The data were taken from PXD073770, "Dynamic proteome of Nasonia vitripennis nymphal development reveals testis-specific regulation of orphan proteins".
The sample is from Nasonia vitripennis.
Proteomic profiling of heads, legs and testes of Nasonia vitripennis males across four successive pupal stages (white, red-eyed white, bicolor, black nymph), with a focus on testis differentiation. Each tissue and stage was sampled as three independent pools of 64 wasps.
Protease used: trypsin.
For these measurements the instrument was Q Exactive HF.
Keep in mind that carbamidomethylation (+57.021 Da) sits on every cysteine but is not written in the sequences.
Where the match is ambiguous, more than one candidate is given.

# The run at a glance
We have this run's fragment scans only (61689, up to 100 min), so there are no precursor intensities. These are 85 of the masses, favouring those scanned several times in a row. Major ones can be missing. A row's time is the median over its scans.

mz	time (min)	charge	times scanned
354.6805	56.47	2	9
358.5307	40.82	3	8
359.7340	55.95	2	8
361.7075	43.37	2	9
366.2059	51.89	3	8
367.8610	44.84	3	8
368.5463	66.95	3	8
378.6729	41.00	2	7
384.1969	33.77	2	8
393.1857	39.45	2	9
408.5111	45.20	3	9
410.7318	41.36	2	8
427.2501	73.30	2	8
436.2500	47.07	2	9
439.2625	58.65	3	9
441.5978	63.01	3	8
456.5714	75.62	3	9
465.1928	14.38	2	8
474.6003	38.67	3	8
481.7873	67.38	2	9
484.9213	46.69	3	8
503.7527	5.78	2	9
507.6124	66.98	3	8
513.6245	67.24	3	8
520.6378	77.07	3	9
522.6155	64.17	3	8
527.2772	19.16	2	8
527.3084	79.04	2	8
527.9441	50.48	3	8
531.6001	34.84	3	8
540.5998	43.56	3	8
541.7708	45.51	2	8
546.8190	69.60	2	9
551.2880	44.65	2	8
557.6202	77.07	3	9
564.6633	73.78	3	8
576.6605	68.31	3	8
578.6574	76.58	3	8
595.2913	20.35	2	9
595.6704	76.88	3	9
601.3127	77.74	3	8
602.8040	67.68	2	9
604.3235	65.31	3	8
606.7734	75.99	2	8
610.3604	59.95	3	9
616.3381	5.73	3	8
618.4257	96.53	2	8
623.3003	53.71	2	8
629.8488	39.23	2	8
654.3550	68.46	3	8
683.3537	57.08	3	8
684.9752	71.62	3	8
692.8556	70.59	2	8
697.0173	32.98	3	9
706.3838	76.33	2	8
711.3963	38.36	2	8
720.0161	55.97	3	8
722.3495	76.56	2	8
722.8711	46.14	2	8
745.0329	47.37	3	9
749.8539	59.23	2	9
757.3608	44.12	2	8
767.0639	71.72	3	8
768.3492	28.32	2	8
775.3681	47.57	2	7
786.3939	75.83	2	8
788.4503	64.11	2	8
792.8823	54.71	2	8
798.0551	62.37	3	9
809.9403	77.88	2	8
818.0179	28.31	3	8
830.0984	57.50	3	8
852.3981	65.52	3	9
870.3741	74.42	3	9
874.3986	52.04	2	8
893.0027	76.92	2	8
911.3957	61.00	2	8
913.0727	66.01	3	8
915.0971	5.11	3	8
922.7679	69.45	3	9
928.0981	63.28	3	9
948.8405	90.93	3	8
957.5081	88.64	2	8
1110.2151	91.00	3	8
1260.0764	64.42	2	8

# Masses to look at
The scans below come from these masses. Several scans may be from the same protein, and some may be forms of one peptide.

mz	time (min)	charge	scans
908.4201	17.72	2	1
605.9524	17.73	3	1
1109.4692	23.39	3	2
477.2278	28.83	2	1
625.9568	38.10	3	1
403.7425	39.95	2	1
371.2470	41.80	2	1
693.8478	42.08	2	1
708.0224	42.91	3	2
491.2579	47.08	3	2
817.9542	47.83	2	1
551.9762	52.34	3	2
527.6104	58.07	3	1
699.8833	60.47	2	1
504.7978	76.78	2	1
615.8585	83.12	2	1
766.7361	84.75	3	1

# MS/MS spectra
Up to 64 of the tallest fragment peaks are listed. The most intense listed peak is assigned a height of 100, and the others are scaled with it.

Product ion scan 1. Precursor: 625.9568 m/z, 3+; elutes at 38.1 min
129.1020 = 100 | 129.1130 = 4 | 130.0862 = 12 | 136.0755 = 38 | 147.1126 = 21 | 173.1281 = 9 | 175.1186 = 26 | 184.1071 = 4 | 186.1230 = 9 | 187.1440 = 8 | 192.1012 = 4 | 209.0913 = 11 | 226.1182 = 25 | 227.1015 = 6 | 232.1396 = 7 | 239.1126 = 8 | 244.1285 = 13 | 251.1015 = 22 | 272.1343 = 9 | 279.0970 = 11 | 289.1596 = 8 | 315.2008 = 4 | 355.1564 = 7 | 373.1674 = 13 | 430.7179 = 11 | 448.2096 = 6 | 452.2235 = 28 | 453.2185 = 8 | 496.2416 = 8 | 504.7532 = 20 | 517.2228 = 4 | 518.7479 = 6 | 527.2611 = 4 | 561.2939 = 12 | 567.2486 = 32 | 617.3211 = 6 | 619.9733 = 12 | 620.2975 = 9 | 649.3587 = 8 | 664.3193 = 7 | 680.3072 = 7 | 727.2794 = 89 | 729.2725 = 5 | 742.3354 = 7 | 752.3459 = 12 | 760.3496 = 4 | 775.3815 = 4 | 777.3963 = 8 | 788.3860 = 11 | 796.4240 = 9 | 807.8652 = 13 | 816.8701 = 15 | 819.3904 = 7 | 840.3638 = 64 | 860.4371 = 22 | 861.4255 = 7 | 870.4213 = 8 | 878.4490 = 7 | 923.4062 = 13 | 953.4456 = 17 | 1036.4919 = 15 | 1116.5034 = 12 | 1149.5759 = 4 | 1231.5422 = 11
Suggested sequence: DKESGKDYLLCDYNR, probability 99%
Matched peaks:
ion	m/z
R immonium	129.1130
Y immonium	136.0755
y1	175.1186
GK internal	186.1230
b2-H2O	226.1182
b2-NH3	227.1015
b2	244.1285
DY-CO internal	251.1015
y2-NH3	272.1343
DY internal	279.0970
y2	289.1596
b3-H2O	355.1564
b3	373.1674
y3	452.2235
b5	517.2228
b9++	518.7479
y4	567.2486
y5	727.2794
b7-H2O	742.3354
y12++	752.3459
b7	760.3496
y13-H2O++	807.8652
y13++	816.8701
y6	840.3638
b8	923.4062
y7	953.4456
b9	1036.4919
y8	1116.5034
b10	1149.5759
y9	1231.5422

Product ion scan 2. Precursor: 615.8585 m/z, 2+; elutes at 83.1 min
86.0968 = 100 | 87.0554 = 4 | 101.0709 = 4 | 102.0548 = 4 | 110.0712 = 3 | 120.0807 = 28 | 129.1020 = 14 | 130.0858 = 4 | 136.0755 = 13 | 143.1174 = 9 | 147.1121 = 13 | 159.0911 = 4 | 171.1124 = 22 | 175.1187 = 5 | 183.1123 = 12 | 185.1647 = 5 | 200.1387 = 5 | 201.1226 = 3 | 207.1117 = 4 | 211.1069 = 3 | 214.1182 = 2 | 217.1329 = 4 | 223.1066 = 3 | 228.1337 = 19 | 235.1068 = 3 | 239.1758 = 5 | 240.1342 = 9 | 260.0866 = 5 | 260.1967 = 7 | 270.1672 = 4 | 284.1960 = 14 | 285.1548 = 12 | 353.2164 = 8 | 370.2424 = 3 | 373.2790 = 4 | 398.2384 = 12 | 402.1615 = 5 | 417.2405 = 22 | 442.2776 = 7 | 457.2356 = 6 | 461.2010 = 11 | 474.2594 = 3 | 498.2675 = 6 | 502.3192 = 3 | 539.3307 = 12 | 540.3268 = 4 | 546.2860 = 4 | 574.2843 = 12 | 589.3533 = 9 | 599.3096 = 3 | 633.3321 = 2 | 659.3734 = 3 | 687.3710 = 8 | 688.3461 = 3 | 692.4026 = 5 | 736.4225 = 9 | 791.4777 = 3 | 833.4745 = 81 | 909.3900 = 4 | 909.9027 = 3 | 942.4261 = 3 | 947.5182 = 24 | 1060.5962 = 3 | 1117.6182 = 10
Suggested sequence: LGLNPFSEILK, probability 99%
Matched peaks:
ion	m/z
L/I immonium	86.0968
N immonium	87.0554
E immonium	102.0548
F immonium	120.0807
y1-H2O	129.1020
y1-NH3	130.0858
a2	143.1174
y1	147.1121
b2	171.1124
LN-CO internal	200.1387
FS-CO internal	207.1117
LN internal	228.1337
FS internal	235.1068
y2	260.1967
b3	284.1960
GLN internal	285.1548
a4	370.2424
y3	373.2790
b4	398.2384
y7++	417.2405
PFSE internal	461.2010
y8++	474.2594
y4	502.3192
PFSEI internal	574.2843
y5	589.3533
PFSEIL internal	687.3710
y6	736.4225
y7	833.4745
y8	947.5182
y9	1060.5962
y10	1117.6182

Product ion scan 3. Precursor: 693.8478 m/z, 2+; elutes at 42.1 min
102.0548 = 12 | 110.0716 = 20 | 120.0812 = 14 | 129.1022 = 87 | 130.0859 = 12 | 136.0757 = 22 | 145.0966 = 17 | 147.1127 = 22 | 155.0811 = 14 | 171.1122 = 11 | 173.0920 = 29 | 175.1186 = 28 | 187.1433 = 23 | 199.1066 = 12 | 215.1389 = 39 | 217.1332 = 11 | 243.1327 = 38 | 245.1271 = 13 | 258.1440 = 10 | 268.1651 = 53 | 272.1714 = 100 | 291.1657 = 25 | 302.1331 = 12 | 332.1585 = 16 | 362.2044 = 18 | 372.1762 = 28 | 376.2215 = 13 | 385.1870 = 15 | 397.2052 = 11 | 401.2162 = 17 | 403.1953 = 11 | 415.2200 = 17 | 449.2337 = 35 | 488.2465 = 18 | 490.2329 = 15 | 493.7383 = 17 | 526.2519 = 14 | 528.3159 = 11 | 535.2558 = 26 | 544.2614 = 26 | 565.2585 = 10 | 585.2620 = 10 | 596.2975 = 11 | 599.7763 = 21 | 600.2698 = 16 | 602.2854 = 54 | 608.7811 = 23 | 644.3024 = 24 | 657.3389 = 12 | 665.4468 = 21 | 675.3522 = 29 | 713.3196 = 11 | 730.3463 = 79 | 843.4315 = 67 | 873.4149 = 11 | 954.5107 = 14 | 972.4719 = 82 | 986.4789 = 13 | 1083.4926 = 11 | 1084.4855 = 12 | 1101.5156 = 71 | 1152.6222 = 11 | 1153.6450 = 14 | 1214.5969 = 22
Suggested sequence: ATLEELQNSEPR, probability 99%
Matched peaks:
ion	m/z
E immonium	102.0548
a2	145.0966
b2-H2O	155.0811
b2	173.0920
y1	175.1186
TL-CO internal	187.1433
TL internal	215.1389
LE internal	243.1327
b3-H2O	268.1651
y2	272.1714
LEE internal	372.1762
b4-H2O	397.2052
y3	401.2162
b4	415.2200
y4	488.2465
b5-H2O	526.2519
b5	544.2614
y5-NH3	585.2620
y5	602.2854
b6	657.3389
y6-NH3	713.3196
y6	730.3463
y7	843.4315
y8	972.4719
b9	986.4789
y9-NH3	1084.4855
y9	1101.5156
y10	1214.5969

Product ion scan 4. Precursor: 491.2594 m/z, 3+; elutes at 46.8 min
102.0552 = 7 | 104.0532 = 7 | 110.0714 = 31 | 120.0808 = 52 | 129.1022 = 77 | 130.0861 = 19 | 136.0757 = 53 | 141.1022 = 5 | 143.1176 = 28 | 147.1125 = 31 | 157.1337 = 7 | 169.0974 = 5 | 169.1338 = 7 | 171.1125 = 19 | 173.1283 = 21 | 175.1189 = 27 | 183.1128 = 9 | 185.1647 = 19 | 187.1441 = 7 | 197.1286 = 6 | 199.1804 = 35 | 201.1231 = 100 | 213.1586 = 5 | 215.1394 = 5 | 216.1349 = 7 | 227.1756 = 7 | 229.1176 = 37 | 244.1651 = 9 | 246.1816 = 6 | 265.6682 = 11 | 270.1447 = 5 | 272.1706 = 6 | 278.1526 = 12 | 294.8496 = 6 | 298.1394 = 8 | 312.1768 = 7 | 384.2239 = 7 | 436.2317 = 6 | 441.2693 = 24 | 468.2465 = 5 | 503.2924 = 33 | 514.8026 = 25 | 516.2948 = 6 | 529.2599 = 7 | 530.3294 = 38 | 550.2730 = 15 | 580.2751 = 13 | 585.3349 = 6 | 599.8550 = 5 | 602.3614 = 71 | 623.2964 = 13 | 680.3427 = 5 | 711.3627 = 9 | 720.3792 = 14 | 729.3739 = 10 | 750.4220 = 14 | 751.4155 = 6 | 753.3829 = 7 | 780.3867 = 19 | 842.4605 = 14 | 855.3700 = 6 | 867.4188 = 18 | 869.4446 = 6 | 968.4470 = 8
Suggested sequence: LIDENHPVYIMK, probability 90%
Matched peaks:
ion	m/z
E immonium	102.0552
M immonium	104.0532
H immonium	110.0714
y1-H2O	129.1022
y1-NH3	130.0861
Y immonium	136.0757
y1	147.1125
a2	199.1804
b2	227.1756
y2	278.1526
y10++	623.2964
y6	750.4220

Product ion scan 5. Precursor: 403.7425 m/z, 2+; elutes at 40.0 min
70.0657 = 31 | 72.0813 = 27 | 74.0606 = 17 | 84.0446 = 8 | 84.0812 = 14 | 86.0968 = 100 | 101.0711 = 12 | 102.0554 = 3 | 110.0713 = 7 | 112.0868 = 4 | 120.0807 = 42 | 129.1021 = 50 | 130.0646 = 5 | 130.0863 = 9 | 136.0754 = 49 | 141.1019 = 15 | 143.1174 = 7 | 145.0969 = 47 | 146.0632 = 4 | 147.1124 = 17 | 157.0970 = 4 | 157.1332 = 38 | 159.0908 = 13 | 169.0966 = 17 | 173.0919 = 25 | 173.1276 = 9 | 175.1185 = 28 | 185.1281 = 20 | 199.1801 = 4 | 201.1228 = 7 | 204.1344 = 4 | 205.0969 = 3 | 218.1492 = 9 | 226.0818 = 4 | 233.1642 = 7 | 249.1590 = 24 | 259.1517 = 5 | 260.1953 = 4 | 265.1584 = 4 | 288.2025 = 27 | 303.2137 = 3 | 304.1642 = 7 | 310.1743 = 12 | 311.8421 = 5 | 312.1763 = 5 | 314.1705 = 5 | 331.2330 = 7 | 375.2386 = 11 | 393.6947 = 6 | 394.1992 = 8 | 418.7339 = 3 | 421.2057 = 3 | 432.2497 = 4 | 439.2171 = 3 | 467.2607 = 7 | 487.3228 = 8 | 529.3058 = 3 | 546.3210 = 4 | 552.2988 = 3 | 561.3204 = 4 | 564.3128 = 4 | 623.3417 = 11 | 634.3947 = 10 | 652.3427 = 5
Suggested sequence: LFNTAIK, probability 50%; TAFGVIAK, probability 25%; something else, probability 25%
More than one sequence is compatible with the scan.
Matched peaks, assuming the first:
ion	m/z
T immonium	74.0606
K-NH3 immonium	84.0812
L/I immonium	86.0968
F immonium	120.0807
y1-H2O	129.1021
y1-NH3	130.0863
y1	147.1124
a2	233.1642
y2	260.1953
y3	331.2330
y5-NH3	529.3058
y5	546.3210

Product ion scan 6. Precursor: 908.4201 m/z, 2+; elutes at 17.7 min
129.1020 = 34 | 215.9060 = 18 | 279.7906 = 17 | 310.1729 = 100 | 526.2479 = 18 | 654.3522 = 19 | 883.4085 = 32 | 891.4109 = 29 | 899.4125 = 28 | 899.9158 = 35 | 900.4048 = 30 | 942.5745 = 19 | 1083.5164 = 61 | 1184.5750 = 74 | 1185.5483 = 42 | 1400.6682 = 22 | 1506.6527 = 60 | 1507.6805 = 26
Suggested sequence: SGASNSQTSLNDKTDYK, probability 90%
Matched peaks:
ion	m/z
y1-H2O	129.1020
y2	310.1729
y4	526.2479
y7	883.4085
precursor-H2O++	899.4125
precursor-NH3++	899.9158
y9	1083.5164
y10	1184.5750
b15	1506.6527

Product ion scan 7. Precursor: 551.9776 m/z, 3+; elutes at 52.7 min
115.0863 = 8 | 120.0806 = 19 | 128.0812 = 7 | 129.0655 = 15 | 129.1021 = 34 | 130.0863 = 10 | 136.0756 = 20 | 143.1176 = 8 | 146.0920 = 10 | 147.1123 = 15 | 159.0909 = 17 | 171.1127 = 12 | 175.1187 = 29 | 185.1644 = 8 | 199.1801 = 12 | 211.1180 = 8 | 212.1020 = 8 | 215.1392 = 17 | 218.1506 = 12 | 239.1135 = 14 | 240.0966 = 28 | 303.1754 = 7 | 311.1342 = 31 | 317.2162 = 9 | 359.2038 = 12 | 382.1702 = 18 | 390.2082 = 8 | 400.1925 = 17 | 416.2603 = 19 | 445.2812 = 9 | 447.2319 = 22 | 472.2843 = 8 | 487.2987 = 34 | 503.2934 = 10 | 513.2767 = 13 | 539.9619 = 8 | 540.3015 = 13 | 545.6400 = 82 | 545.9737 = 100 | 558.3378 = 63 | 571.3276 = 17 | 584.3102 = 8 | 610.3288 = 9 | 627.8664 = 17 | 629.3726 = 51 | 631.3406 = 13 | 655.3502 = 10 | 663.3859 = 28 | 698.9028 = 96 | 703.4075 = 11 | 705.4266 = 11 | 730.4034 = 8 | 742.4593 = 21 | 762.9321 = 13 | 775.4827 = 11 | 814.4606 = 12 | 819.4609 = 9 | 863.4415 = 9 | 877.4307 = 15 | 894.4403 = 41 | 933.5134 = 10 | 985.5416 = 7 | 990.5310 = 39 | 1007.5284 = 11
Suggested sequence: QQAALRQDLAAALQR at M+1, probability 90%; Q(+0.98)QAALRQDLAAALQR, probability 10%
Deamidation and a 13C precursor both add about 1 Da.
Matched peaks, assuming the first:
ion	m/z
y1	175.1187
b2-H2O	239.1135
b2-NH3	240.0966
y2	303.1754
b3-NH3	311.1342
b4-NH3	382.1702
b7-NH3++	390.2082
RQD internal	400.1925
y3	416.2603
b8-H2O++	447.2319
y4	487.2987
LRQD internal	513.2767
precursor-H2O+++	545.6400
precursor-NH3+++	545.9737
y5	558.3378
y10++	571.3276
b12-H2O++	610.3288
y11++	627.8664
y6	629.3726
y12++	663.3859
y13++	698.9028
y7	742.4593
y14++	762.9321
b8-NH3	894.4403
y9	985.5416
b9-NH3	1007.5284

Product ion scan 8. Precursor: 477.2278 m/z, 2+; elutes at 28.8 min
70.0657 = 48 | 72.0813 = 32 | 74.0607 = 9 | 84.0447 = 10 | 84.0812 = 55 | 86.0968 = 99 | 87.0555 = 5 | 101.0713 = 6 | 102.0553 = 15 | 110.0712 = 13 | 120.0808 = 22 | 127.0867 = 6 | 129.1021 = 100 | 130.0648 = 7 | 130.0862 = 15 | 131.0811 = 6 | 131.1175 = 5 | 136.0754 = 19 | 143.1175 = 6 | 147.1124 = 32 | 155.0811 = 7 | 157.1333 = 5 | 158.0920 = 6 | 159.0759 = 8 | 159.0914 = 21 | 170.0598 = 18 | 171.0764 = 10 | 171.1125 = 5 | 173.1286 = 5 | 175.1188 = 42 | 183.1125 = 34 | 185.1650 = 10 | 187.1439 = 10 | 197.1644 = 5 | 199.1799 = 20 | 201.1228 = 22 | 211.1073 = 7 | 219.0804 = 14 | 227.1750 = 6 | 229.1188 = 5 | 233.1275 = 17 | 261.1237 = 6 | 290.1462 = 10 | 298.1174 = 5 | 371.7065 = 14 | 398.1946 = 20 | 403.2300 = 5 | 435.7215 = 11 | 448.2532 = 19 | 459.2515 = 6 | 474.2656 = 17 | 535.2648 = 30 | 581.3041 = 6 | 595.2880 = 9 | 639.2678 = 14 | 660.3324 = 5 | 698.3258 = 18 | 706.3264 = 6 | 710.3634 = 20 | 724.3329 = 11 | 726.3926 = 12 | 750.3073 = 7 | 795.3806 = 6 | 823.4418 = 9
Suggested sequence: TGPYSICR, probability 80%; EVEM(+15.99)GPFK at M+1, probability 10%
More than one sequence is compatible with the scan.
Matched peaks, assuming the first:
ion	m/z
P immonium	70.0657
a1	74.0607
L/I immonium	86.0968
a2	131.0811
Y immonium	136.0754
y1-NH3	158.0920
b2	159.0759
y1	175.1188
y6++	398.1946
y4	535.2648
y5	698.3258
y6	795.3806

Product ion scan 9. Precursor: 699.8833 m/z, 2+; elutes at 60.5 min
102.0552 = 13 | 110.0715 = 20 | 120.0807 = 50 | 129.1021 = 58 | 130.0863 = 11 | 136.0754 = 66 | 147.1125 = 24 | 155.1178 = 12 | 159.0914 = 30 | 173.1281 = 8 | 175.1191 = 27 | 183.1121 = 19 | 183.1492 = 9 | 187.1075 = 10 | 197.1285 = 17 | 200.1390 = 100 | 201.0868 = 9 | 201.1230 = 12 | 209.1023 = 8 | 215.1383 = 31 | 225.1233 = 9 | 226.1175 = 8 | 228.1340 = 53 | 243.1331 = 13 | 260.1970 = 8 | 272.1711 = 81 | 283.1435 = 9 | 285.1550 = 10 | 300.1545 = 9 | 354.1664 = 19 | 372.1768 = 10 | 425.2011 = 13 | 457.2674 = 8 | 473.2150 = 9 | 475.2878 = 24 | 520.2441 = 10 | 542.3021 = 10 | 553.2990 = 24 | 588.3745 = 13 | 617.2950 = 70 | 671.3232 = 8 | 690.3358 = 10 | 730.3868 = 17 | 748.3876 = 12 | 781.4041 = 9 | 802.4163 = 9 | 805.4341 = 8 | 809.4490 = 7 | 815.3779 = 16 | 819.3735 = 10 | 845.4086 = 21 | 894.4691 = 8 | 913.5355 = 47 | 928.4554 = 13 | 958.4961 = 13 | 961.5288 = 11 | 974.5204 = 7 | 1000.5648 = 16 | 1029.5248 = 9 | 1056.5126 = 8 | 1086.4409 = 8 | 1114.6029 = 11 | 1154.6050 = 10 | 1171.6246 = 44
Suggested sequence: NLGNSPDIISQIK, probability 99%
Matched peaks:
ion	m/z
y1-H2O	129.1021
y1-NH3	130.0863
y1	147.1125
a2	200.1390
b2	228.1340
y2	260.1970
b3	285.1550
y8++	457.2674
y4	475.2878
y5	588.3745
y8	913.5355
y9	1000.5648
y10	1114.6029
y11-NH3	1154.6050
y11	1171.6246
Probable second peptide in the scan: EIEALDLPPM(+15.99)EK (2+, m/z 700.85): b2 243.1331, b3 372.1768, y4 520.2441, y5 617.2950, b6 671.3232, y7 845.4086, y8 958.4961, y9 1029.5248

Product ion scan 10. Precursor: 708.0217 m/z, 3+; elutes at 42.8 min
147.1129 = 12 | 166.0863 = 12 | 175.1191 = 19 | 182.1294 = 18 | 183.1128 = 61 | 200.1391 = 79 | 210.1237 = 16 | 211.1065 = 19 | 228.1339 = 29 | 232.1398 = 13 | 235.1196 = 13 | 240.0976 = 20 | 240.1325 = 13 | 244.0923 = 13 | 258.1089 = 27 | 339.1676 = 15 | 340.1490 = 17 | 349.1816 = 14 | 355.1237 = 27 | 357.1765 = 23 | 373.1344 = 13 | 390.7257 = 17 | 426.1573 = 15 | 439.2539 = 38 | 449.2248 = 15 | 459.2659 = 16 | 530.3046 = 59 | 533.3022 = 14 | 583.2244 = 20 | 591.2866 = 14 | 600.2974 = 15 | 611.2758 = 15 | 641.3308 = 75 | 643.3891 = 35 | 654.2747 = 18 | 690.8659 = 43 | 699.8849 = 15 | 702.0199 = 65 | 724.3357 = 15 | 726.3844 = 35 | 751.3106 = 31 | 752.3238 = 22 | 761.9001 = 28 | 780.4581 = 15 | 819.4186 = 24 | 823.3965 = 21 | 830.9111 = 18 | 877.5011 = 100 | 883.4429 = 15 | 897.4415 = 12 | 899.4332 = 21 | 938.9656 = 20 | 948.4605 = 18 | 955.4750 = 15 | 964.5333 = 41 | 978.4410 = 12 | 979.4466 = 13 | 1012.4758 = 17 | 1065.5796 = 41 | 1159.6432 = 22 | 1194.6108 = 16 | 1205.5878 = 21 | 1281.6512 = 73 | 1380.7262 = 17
Suggested sequence: QVEQDAAVSETSPHIANIGR, probability 99%
Matched peaks:
ion	m/z
y1	175.1191
a2	200.1391
b2-H2O	210.1237
b2-NH3	211.1065
b2	228.1339
y2	232.1398
PH internal	235.1196
EQ-H2O internal	240.0976
QD internal	244.0923
EQ internal	258.1089
b3-H2O	339.1676
b3-NH3	340.1490
EQD-H2O internal	355.1237
b3	357.1765
EQD internal	373.1344
y7++	390.7257
y8++	439.2539
y4	459.2659
y5	530.3046
y12++	641.3308
y6	643.3891
b6-NH3	654.2747
y13++	690.8659
precursor-H2O+++	702.0199
y14++	726.3844
y15++	761.9001
y16++	819.4186
b8-H2O	823.3965
y8	877.5011
y17++	883.4429
y18-H2O++	938.9656
y9	964.5333
y10	1065.5796
y11	1194.6108
y12	1281.6512
y13	1380.7262

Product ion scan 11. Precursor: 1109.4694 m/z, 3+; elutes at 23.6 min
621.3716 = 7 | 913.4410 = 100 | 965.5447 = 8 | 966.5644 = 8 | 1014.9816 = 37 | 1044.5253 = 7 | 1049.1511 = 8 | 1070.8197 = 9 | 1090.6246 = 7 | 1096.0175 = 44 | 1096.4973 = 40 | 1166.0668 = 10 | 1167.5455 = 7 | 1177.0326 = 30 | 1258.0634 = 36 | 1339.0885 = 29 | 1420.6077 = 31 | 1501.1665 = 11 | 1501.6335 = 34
Suggested sequence: unknown

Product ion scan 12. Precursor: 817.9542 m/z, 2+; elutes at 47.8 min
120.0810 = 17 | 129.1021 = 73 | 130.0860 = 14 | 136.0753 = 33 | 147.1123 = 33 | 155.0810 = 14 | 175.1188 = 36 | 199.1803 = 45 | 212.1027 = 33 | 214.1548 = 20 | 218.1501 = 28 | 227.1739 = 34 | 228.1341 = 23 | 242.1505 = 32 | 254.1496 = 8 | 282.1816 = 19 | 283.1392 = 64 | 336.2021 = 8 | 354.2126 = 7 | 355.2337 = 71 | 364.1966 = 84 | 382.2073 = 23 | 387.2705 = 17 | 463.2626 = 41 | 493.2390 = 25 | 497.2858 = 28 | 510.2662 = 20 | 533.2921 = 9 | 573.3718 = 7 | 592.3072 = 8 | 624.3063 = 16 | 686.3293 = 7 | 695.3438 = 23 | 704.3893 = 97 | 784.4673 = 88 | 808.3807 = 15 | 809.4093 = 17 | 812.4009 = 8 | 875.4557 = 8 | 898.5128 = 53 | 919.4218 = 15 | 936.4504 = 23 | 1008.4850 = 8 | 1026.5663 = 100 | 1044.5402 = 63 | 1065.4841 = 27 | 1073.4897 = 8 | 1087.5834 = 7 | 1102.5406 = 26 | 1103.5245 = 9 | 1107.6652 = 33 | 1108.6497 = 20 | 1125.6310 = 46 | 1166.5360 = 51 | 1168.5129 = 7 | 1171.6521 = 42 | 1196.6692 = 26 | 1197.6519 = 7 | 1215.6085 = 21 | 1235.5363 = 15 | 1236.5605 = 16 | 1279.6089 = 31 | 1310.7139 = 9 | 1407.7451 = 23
Suggested sequence: LNPNAVQNPNSVIVR, probability 99%
Matched peaks:
ion	m/z
y1	175.1188
b2	228.1341
PNA internal	283.1392
PNAV internal	382.2073
y3	387.2705
b5-NH3	493.2390
b5	510.2662
y5	573.3718
b6-NH3	592.3072
PNAVQN internal	624.3063
y13++	704.3893
y7	784.4673
y8	898.5128
y9	1026.5663
y10	1125.6310
y11	1196.6692
y12	1310.7139

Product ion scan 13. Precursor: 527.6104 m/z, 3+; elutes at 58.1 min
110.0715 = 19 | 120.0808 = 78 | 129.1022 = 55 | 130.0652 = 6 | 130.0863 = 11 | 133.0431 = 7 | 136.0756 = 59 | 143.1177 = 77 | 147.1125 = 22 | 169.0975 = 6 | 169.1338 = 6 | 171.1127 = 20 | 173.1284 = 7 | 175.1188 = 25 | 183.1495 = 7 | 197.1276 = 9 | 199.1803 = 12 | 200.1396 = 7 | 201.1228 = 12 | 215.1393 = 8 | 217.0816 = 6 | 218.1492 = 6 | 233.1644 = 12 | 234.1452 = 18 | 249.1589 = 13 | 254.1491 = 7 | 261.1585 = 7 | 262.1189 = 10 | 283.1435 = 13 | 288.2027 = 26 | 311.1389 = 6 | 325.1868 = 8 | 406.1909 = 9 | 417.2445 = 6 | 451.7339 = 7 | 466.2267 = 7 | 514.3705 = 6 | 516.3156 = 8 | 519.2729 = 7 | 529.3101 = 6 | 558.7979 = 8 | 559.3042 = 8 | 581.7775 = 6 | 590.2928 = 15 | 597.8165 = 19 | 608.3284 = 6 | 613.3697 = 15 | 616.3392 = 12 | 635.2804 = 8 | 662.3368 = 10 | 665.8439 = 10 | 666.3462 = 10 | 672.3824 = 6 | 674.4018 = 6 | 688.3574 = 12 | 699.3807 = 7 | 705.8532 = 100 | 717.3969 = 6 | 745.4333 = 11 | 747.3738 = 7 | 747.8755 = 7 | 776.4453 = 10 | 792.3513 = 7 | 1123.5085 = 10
Suggested sequence: GISEFRDYPVELR, probability 90%
Matched peaks:
ion	m/z
F immonium	120.0808
Y immonium	136.0756
a2	143.1177
PV-CO internal	169.1338
b2	171.1127
IS-CO internal	173.1284
y1	175.1188
PV internal	197.1276
IS internal	201.1228
SE internal	217.0816
y2	288.2027
y3	417.2445
y4	516.3156
y9++	597.8165
y5	613.3697
y10++	662.3368
y11++	705.8532

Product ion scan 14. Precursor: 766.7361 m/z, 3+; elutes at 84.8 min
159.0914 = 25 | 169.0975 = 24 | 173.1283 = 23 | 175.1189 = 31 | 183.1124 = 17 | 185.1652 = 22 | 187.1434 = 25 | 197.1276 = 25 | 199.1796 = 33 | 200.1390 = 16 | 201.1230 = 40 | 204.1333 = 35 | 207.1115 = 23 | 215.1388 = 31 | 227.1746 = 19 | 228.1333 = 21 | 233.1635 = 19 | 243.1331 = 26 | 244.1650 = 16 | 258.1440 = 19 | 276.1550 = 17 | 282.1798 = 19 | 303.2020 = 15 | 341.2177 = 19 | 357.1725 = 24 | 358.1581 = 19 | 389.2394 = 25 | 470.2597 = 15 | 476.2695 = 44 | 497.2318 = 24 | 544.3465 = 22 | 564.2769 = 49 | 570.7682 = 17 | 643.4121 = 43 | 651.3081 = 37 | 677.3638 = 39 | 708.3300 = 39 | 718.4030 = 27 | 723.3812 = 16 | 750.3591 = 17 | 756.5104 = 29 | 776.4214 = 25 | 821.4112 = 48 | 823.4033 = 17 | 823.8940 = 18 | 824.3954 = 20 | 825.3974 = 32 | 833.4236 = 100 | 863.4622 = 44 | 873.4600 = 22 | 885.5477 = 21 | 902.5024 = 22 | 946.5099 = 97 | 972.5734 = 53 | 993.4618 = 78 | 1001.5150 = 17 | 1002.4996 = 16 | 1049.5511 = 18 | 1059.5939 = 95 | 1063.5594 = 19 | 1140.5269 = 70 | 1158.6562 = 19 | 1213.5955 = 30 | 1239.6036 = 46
Suggested sequence: VAHDEVGIGDFVLLDEISLEK, probability 99%
Matched peaks:
ion	m/z
IS-CO internal	173.1283
IS-H2O internal	183.1124
LL-CO internal	199.1796
IS internal	201.1230
EI-CO internal	215.1388
LL internal	227.1746
GIG internal	228.1333
EI internal	243.1331
y2-H2O	258.1440
y2	276.1550
LDE internal	358.1581
y3	389.2394
y4	476.2695
b10++	497.2318
b11++	570.7682
b6	651.3081
b7	708.3300
y6	718.4030
b8	821.4112
y7	833.4236
y8	946.5099
b10	993.4618
y9	1059.5939
b11	1140.5269
y10	1158.6562
b12	1239.6036

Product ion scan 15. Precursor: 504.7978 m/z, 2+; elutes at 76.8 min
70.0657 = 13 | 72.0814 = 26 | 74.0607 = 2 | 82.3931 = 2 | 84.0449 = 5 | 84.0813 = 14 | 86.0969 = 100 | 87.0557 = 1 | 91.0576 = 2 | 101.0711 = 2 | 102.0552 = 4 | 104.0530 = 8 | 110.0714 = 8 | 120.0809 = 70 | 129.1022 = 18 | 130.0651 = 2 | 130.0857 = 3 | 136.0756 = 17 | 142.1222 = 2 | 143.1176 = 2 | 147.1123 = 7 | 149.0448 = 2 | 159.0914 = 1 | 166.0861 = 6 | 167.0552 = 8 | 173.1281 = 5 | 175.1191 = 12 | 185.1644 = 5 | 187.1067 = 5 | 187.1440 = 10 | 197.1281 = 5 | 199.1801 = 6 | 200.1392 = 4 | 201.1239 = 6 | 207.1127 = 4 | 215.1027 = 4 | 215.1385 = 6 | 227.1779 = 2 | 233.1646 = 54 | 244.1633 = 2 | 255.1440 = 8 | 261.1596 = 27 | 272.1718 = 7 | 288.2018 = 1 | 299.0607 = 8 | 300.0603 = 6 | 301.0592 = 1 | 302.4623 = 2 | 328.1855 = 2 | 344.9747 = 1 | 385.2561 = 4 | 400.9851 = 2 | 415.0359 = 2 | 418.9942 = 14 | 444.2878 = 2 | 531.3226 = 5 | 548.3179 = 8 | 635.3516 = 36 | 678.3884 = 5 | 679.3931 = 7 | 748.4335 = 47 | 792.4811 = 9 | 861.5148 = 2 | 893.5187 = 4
Suggested sequence: FLLSYLPR, probability 99%
Matched peaks:
ion	m/z
P immonium	70.0657
L/I immonium	86.0969
F immonium	120.0809
Y immonium	136.0756
LS-CO internal	173.1281
y1	175.1191
LS internal	201.1239
a2	233.1646
y2-NH3	255.1440
b2	261.1596
y2	272.1718
y3	385.2561
y4	548.3179
y5	635.3516
y6	748.4335
y7	861.5148

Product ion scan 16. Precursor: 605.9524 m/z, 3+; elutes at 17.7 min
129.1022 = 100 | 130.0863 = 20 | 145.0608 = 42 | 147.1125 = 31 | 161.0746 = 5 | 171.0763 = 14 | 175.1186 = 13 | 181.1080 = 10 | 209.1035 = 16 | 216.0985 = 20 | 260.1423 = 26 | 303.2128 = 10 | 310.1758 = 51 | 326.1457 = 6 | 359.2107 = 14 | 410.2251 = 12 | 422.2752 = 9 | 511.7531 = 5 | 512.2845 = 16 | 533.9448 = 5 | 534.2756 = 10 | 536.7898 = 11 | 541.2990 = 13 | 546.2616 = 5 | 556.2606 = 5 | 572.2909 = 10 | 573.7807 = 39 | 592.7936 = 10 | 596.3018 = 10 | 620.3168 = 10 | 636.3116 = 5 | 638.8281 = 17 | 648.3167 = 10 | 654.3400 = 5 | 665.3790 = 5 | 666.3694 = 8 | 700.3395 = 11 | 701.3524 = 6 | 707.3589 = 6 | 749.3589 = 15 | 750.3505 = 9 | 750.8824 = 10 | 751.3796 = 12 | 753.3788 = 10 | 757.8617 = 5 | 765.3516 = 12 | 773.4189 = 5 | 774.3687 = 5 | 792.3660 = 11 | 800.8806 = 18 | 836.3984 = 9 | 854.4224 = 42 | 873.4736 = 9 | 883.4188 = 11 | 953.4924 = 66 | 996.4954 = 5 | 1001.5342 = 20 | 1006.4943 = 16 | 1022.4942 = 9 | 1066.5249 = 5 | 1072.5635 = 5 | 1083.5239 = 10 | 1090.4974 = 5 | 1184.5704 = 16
The same neutral mass as scan 6, at another charge and at about the same time. Recurring here: that scan's y2, y7, y9 and y10.
Suggested sequence: SGASNSQTSLNDKTDYK, probability 99%
Matched peaks:
ion	m/z
y1-H2O	129.1022
y1-NH3	130.0863
b2	145.0608
y1	147.1125
b3	216.0985
y2	310.1758
y10++	592.7936
y11-NH3++	648.3167
y5	654.3400
y12++	700.3395
y14-NH3++	792.3660
y14++	800.8806
y15++	836.3984
y7	883.4188
y8	996.4954
y9-NH3	1066.5249
y9	1083.5239
y10	1184.5704

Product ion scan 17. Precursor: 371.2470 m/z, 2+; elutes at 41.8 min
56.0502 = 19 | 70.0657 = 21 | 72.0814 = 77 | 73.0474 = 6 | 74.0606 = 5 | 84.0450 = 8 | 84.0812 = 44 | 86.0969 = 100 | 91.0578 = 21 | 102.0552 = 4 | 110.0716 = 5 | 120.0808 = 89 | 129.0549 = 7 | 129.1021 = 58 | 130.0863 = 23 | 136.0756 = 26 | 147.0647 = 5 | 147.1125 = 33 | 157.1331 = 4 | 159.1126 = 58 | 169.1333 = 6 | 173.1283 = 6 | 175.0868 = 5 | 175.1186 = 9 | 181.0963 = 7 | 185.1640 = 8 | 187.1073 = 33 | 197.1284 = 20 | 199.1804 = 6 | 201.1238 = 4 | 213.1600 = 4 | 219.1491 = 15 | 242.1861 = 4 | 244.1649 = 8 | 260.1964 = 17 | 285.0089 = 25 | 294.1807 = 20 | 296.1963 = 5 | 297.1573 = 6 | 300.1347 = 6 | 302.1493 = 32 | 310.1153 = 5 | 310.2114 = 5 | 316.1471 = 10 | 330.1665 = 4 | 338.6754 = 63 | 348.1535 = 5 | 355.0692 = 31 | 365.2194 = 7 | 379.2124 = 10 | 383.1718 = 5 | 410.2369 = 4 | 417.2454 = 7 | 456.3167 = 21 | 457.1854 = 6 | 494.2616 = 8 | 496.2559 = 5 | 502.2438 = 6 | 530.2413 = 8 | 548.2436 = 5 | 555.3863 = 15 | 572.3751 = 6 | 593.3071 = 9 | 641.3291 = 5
Suggested sequence: SVVPVLK, probability 45%; something else, probability 55%
Matched peaks:
ion	m/z
P immonium	70.0657
V immonium	72.0814
K-NH3 immonium	84.0812
L/I immonium	86.0969
y1-H2O	129.1021
y1-NH3	130.0863
y1	147.1125
a2	159.1126
b2	187.1073
y2-H2O	242.1861
y2	260.1964
VVP internal	296.1963
PVL internal	310.2114
b4-H2O	365.2194
y4	456.3167
y5	555.3863

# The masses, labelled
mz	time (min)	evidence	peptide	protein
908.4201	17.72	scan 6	SGASNSQTSLNDKTDYK	Myosin-IA (A0A7M7QSM4)
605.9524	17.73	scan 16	SGASNSQTSLNDKTDYK	Myosin-IA (A0A7M7QSM4)
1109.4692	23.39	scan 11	unassigned	-
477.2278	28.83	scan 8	TGPYSICR (uncertain)	Transcription elongation factor SPT6 (A0A7M7GBE3), if the peptide is right
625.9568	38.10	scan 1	DKESGKDYLLCDYNR	F-actin-capping protein subunit beta (A0A7M7G8J2)
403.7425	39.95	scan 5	LFNTAIK (only a guess)	-
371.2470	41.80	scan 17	SVVPVLK (only a guess)	Myosin-IA (A0A7M7QSM4), if the peptide is right
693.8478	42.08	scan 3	ATLEELQNSEPR	NADH-ubiquinone oxidoreductase 75 kDa subunit, mitochondrial (A0A7M7R297)
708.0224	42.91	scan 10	QVEQDAAVSETSPHIANIGR	F-actin-capping protein subunit beta (A0A7M7G8J2)
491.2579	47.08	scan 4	LIDENHPVYIMK	Transcription elongation factor SPT6 (A0A7M7GBE3)
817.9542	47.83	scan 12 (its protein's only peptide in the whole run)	LNPNAVQNPNSVIVR	RNA transcription, translation and transport factor protein (A0A7M7G5L8) (rests on one peptide)
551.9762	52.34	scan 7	QQAALRQDLAAALQR at M+1	F-actin-capping protein subunit beta (A0A7M7G8J2)
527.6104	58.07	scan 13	GISEFRDYPVELR	Transcription elongation factor SPT6 (A0A7M7GBE3)
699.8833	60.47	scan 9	NLGNSPDIISQIK	NADH-ubiquinone oxidoreductase 75 kDa subunit, mitochondrial (A0A7M7R297)
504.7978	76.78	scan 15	FLLSYLPR	Transcription elongation factor SPT6 (A0A7M7GBE3)
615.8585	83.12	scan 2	LGLNPFSEILK	NADH-ubiquinone oxidoreductase 75 kDa subunit, mitochondrial (A0A7M7R297)
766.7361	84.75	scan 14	VAHDEVGIGDFVLLDEISLEK	Myosin-IA (A0A7M7QSM4)

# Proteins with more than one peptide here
- Scans 1, 7 and 10: 3 peptides of F-actin-capping protein subunit beta (A0A7M7G8J2). These scans cover residues 52-66, 196-215 and 254-268 of its 273 residues.
- Scans 2, 3 and 9: 3 peptides of NADH-ubiquinone oxidoreductase 75 kDa subunit, mitochondrial (A0A7M7R297). These scans cover residues 454-477 and 542-553 of its 729 residues.
- Scans 4, 13 and 15: 3 peptides of Transcription elongation factor SPT6 (A0A7M7GBE3). These scans cover residues 632-643, 897-909 and 1472-1479 of its 1669 residues. Scan 8 may belong here too.
- Scans 6, 14 and 16: 2 peptides of Myosin-IA (100122677, A0A7M7QSM4). These scans cover residues 2-22 and 231-247 of its 1019 residues. Scan 17 may belong here too.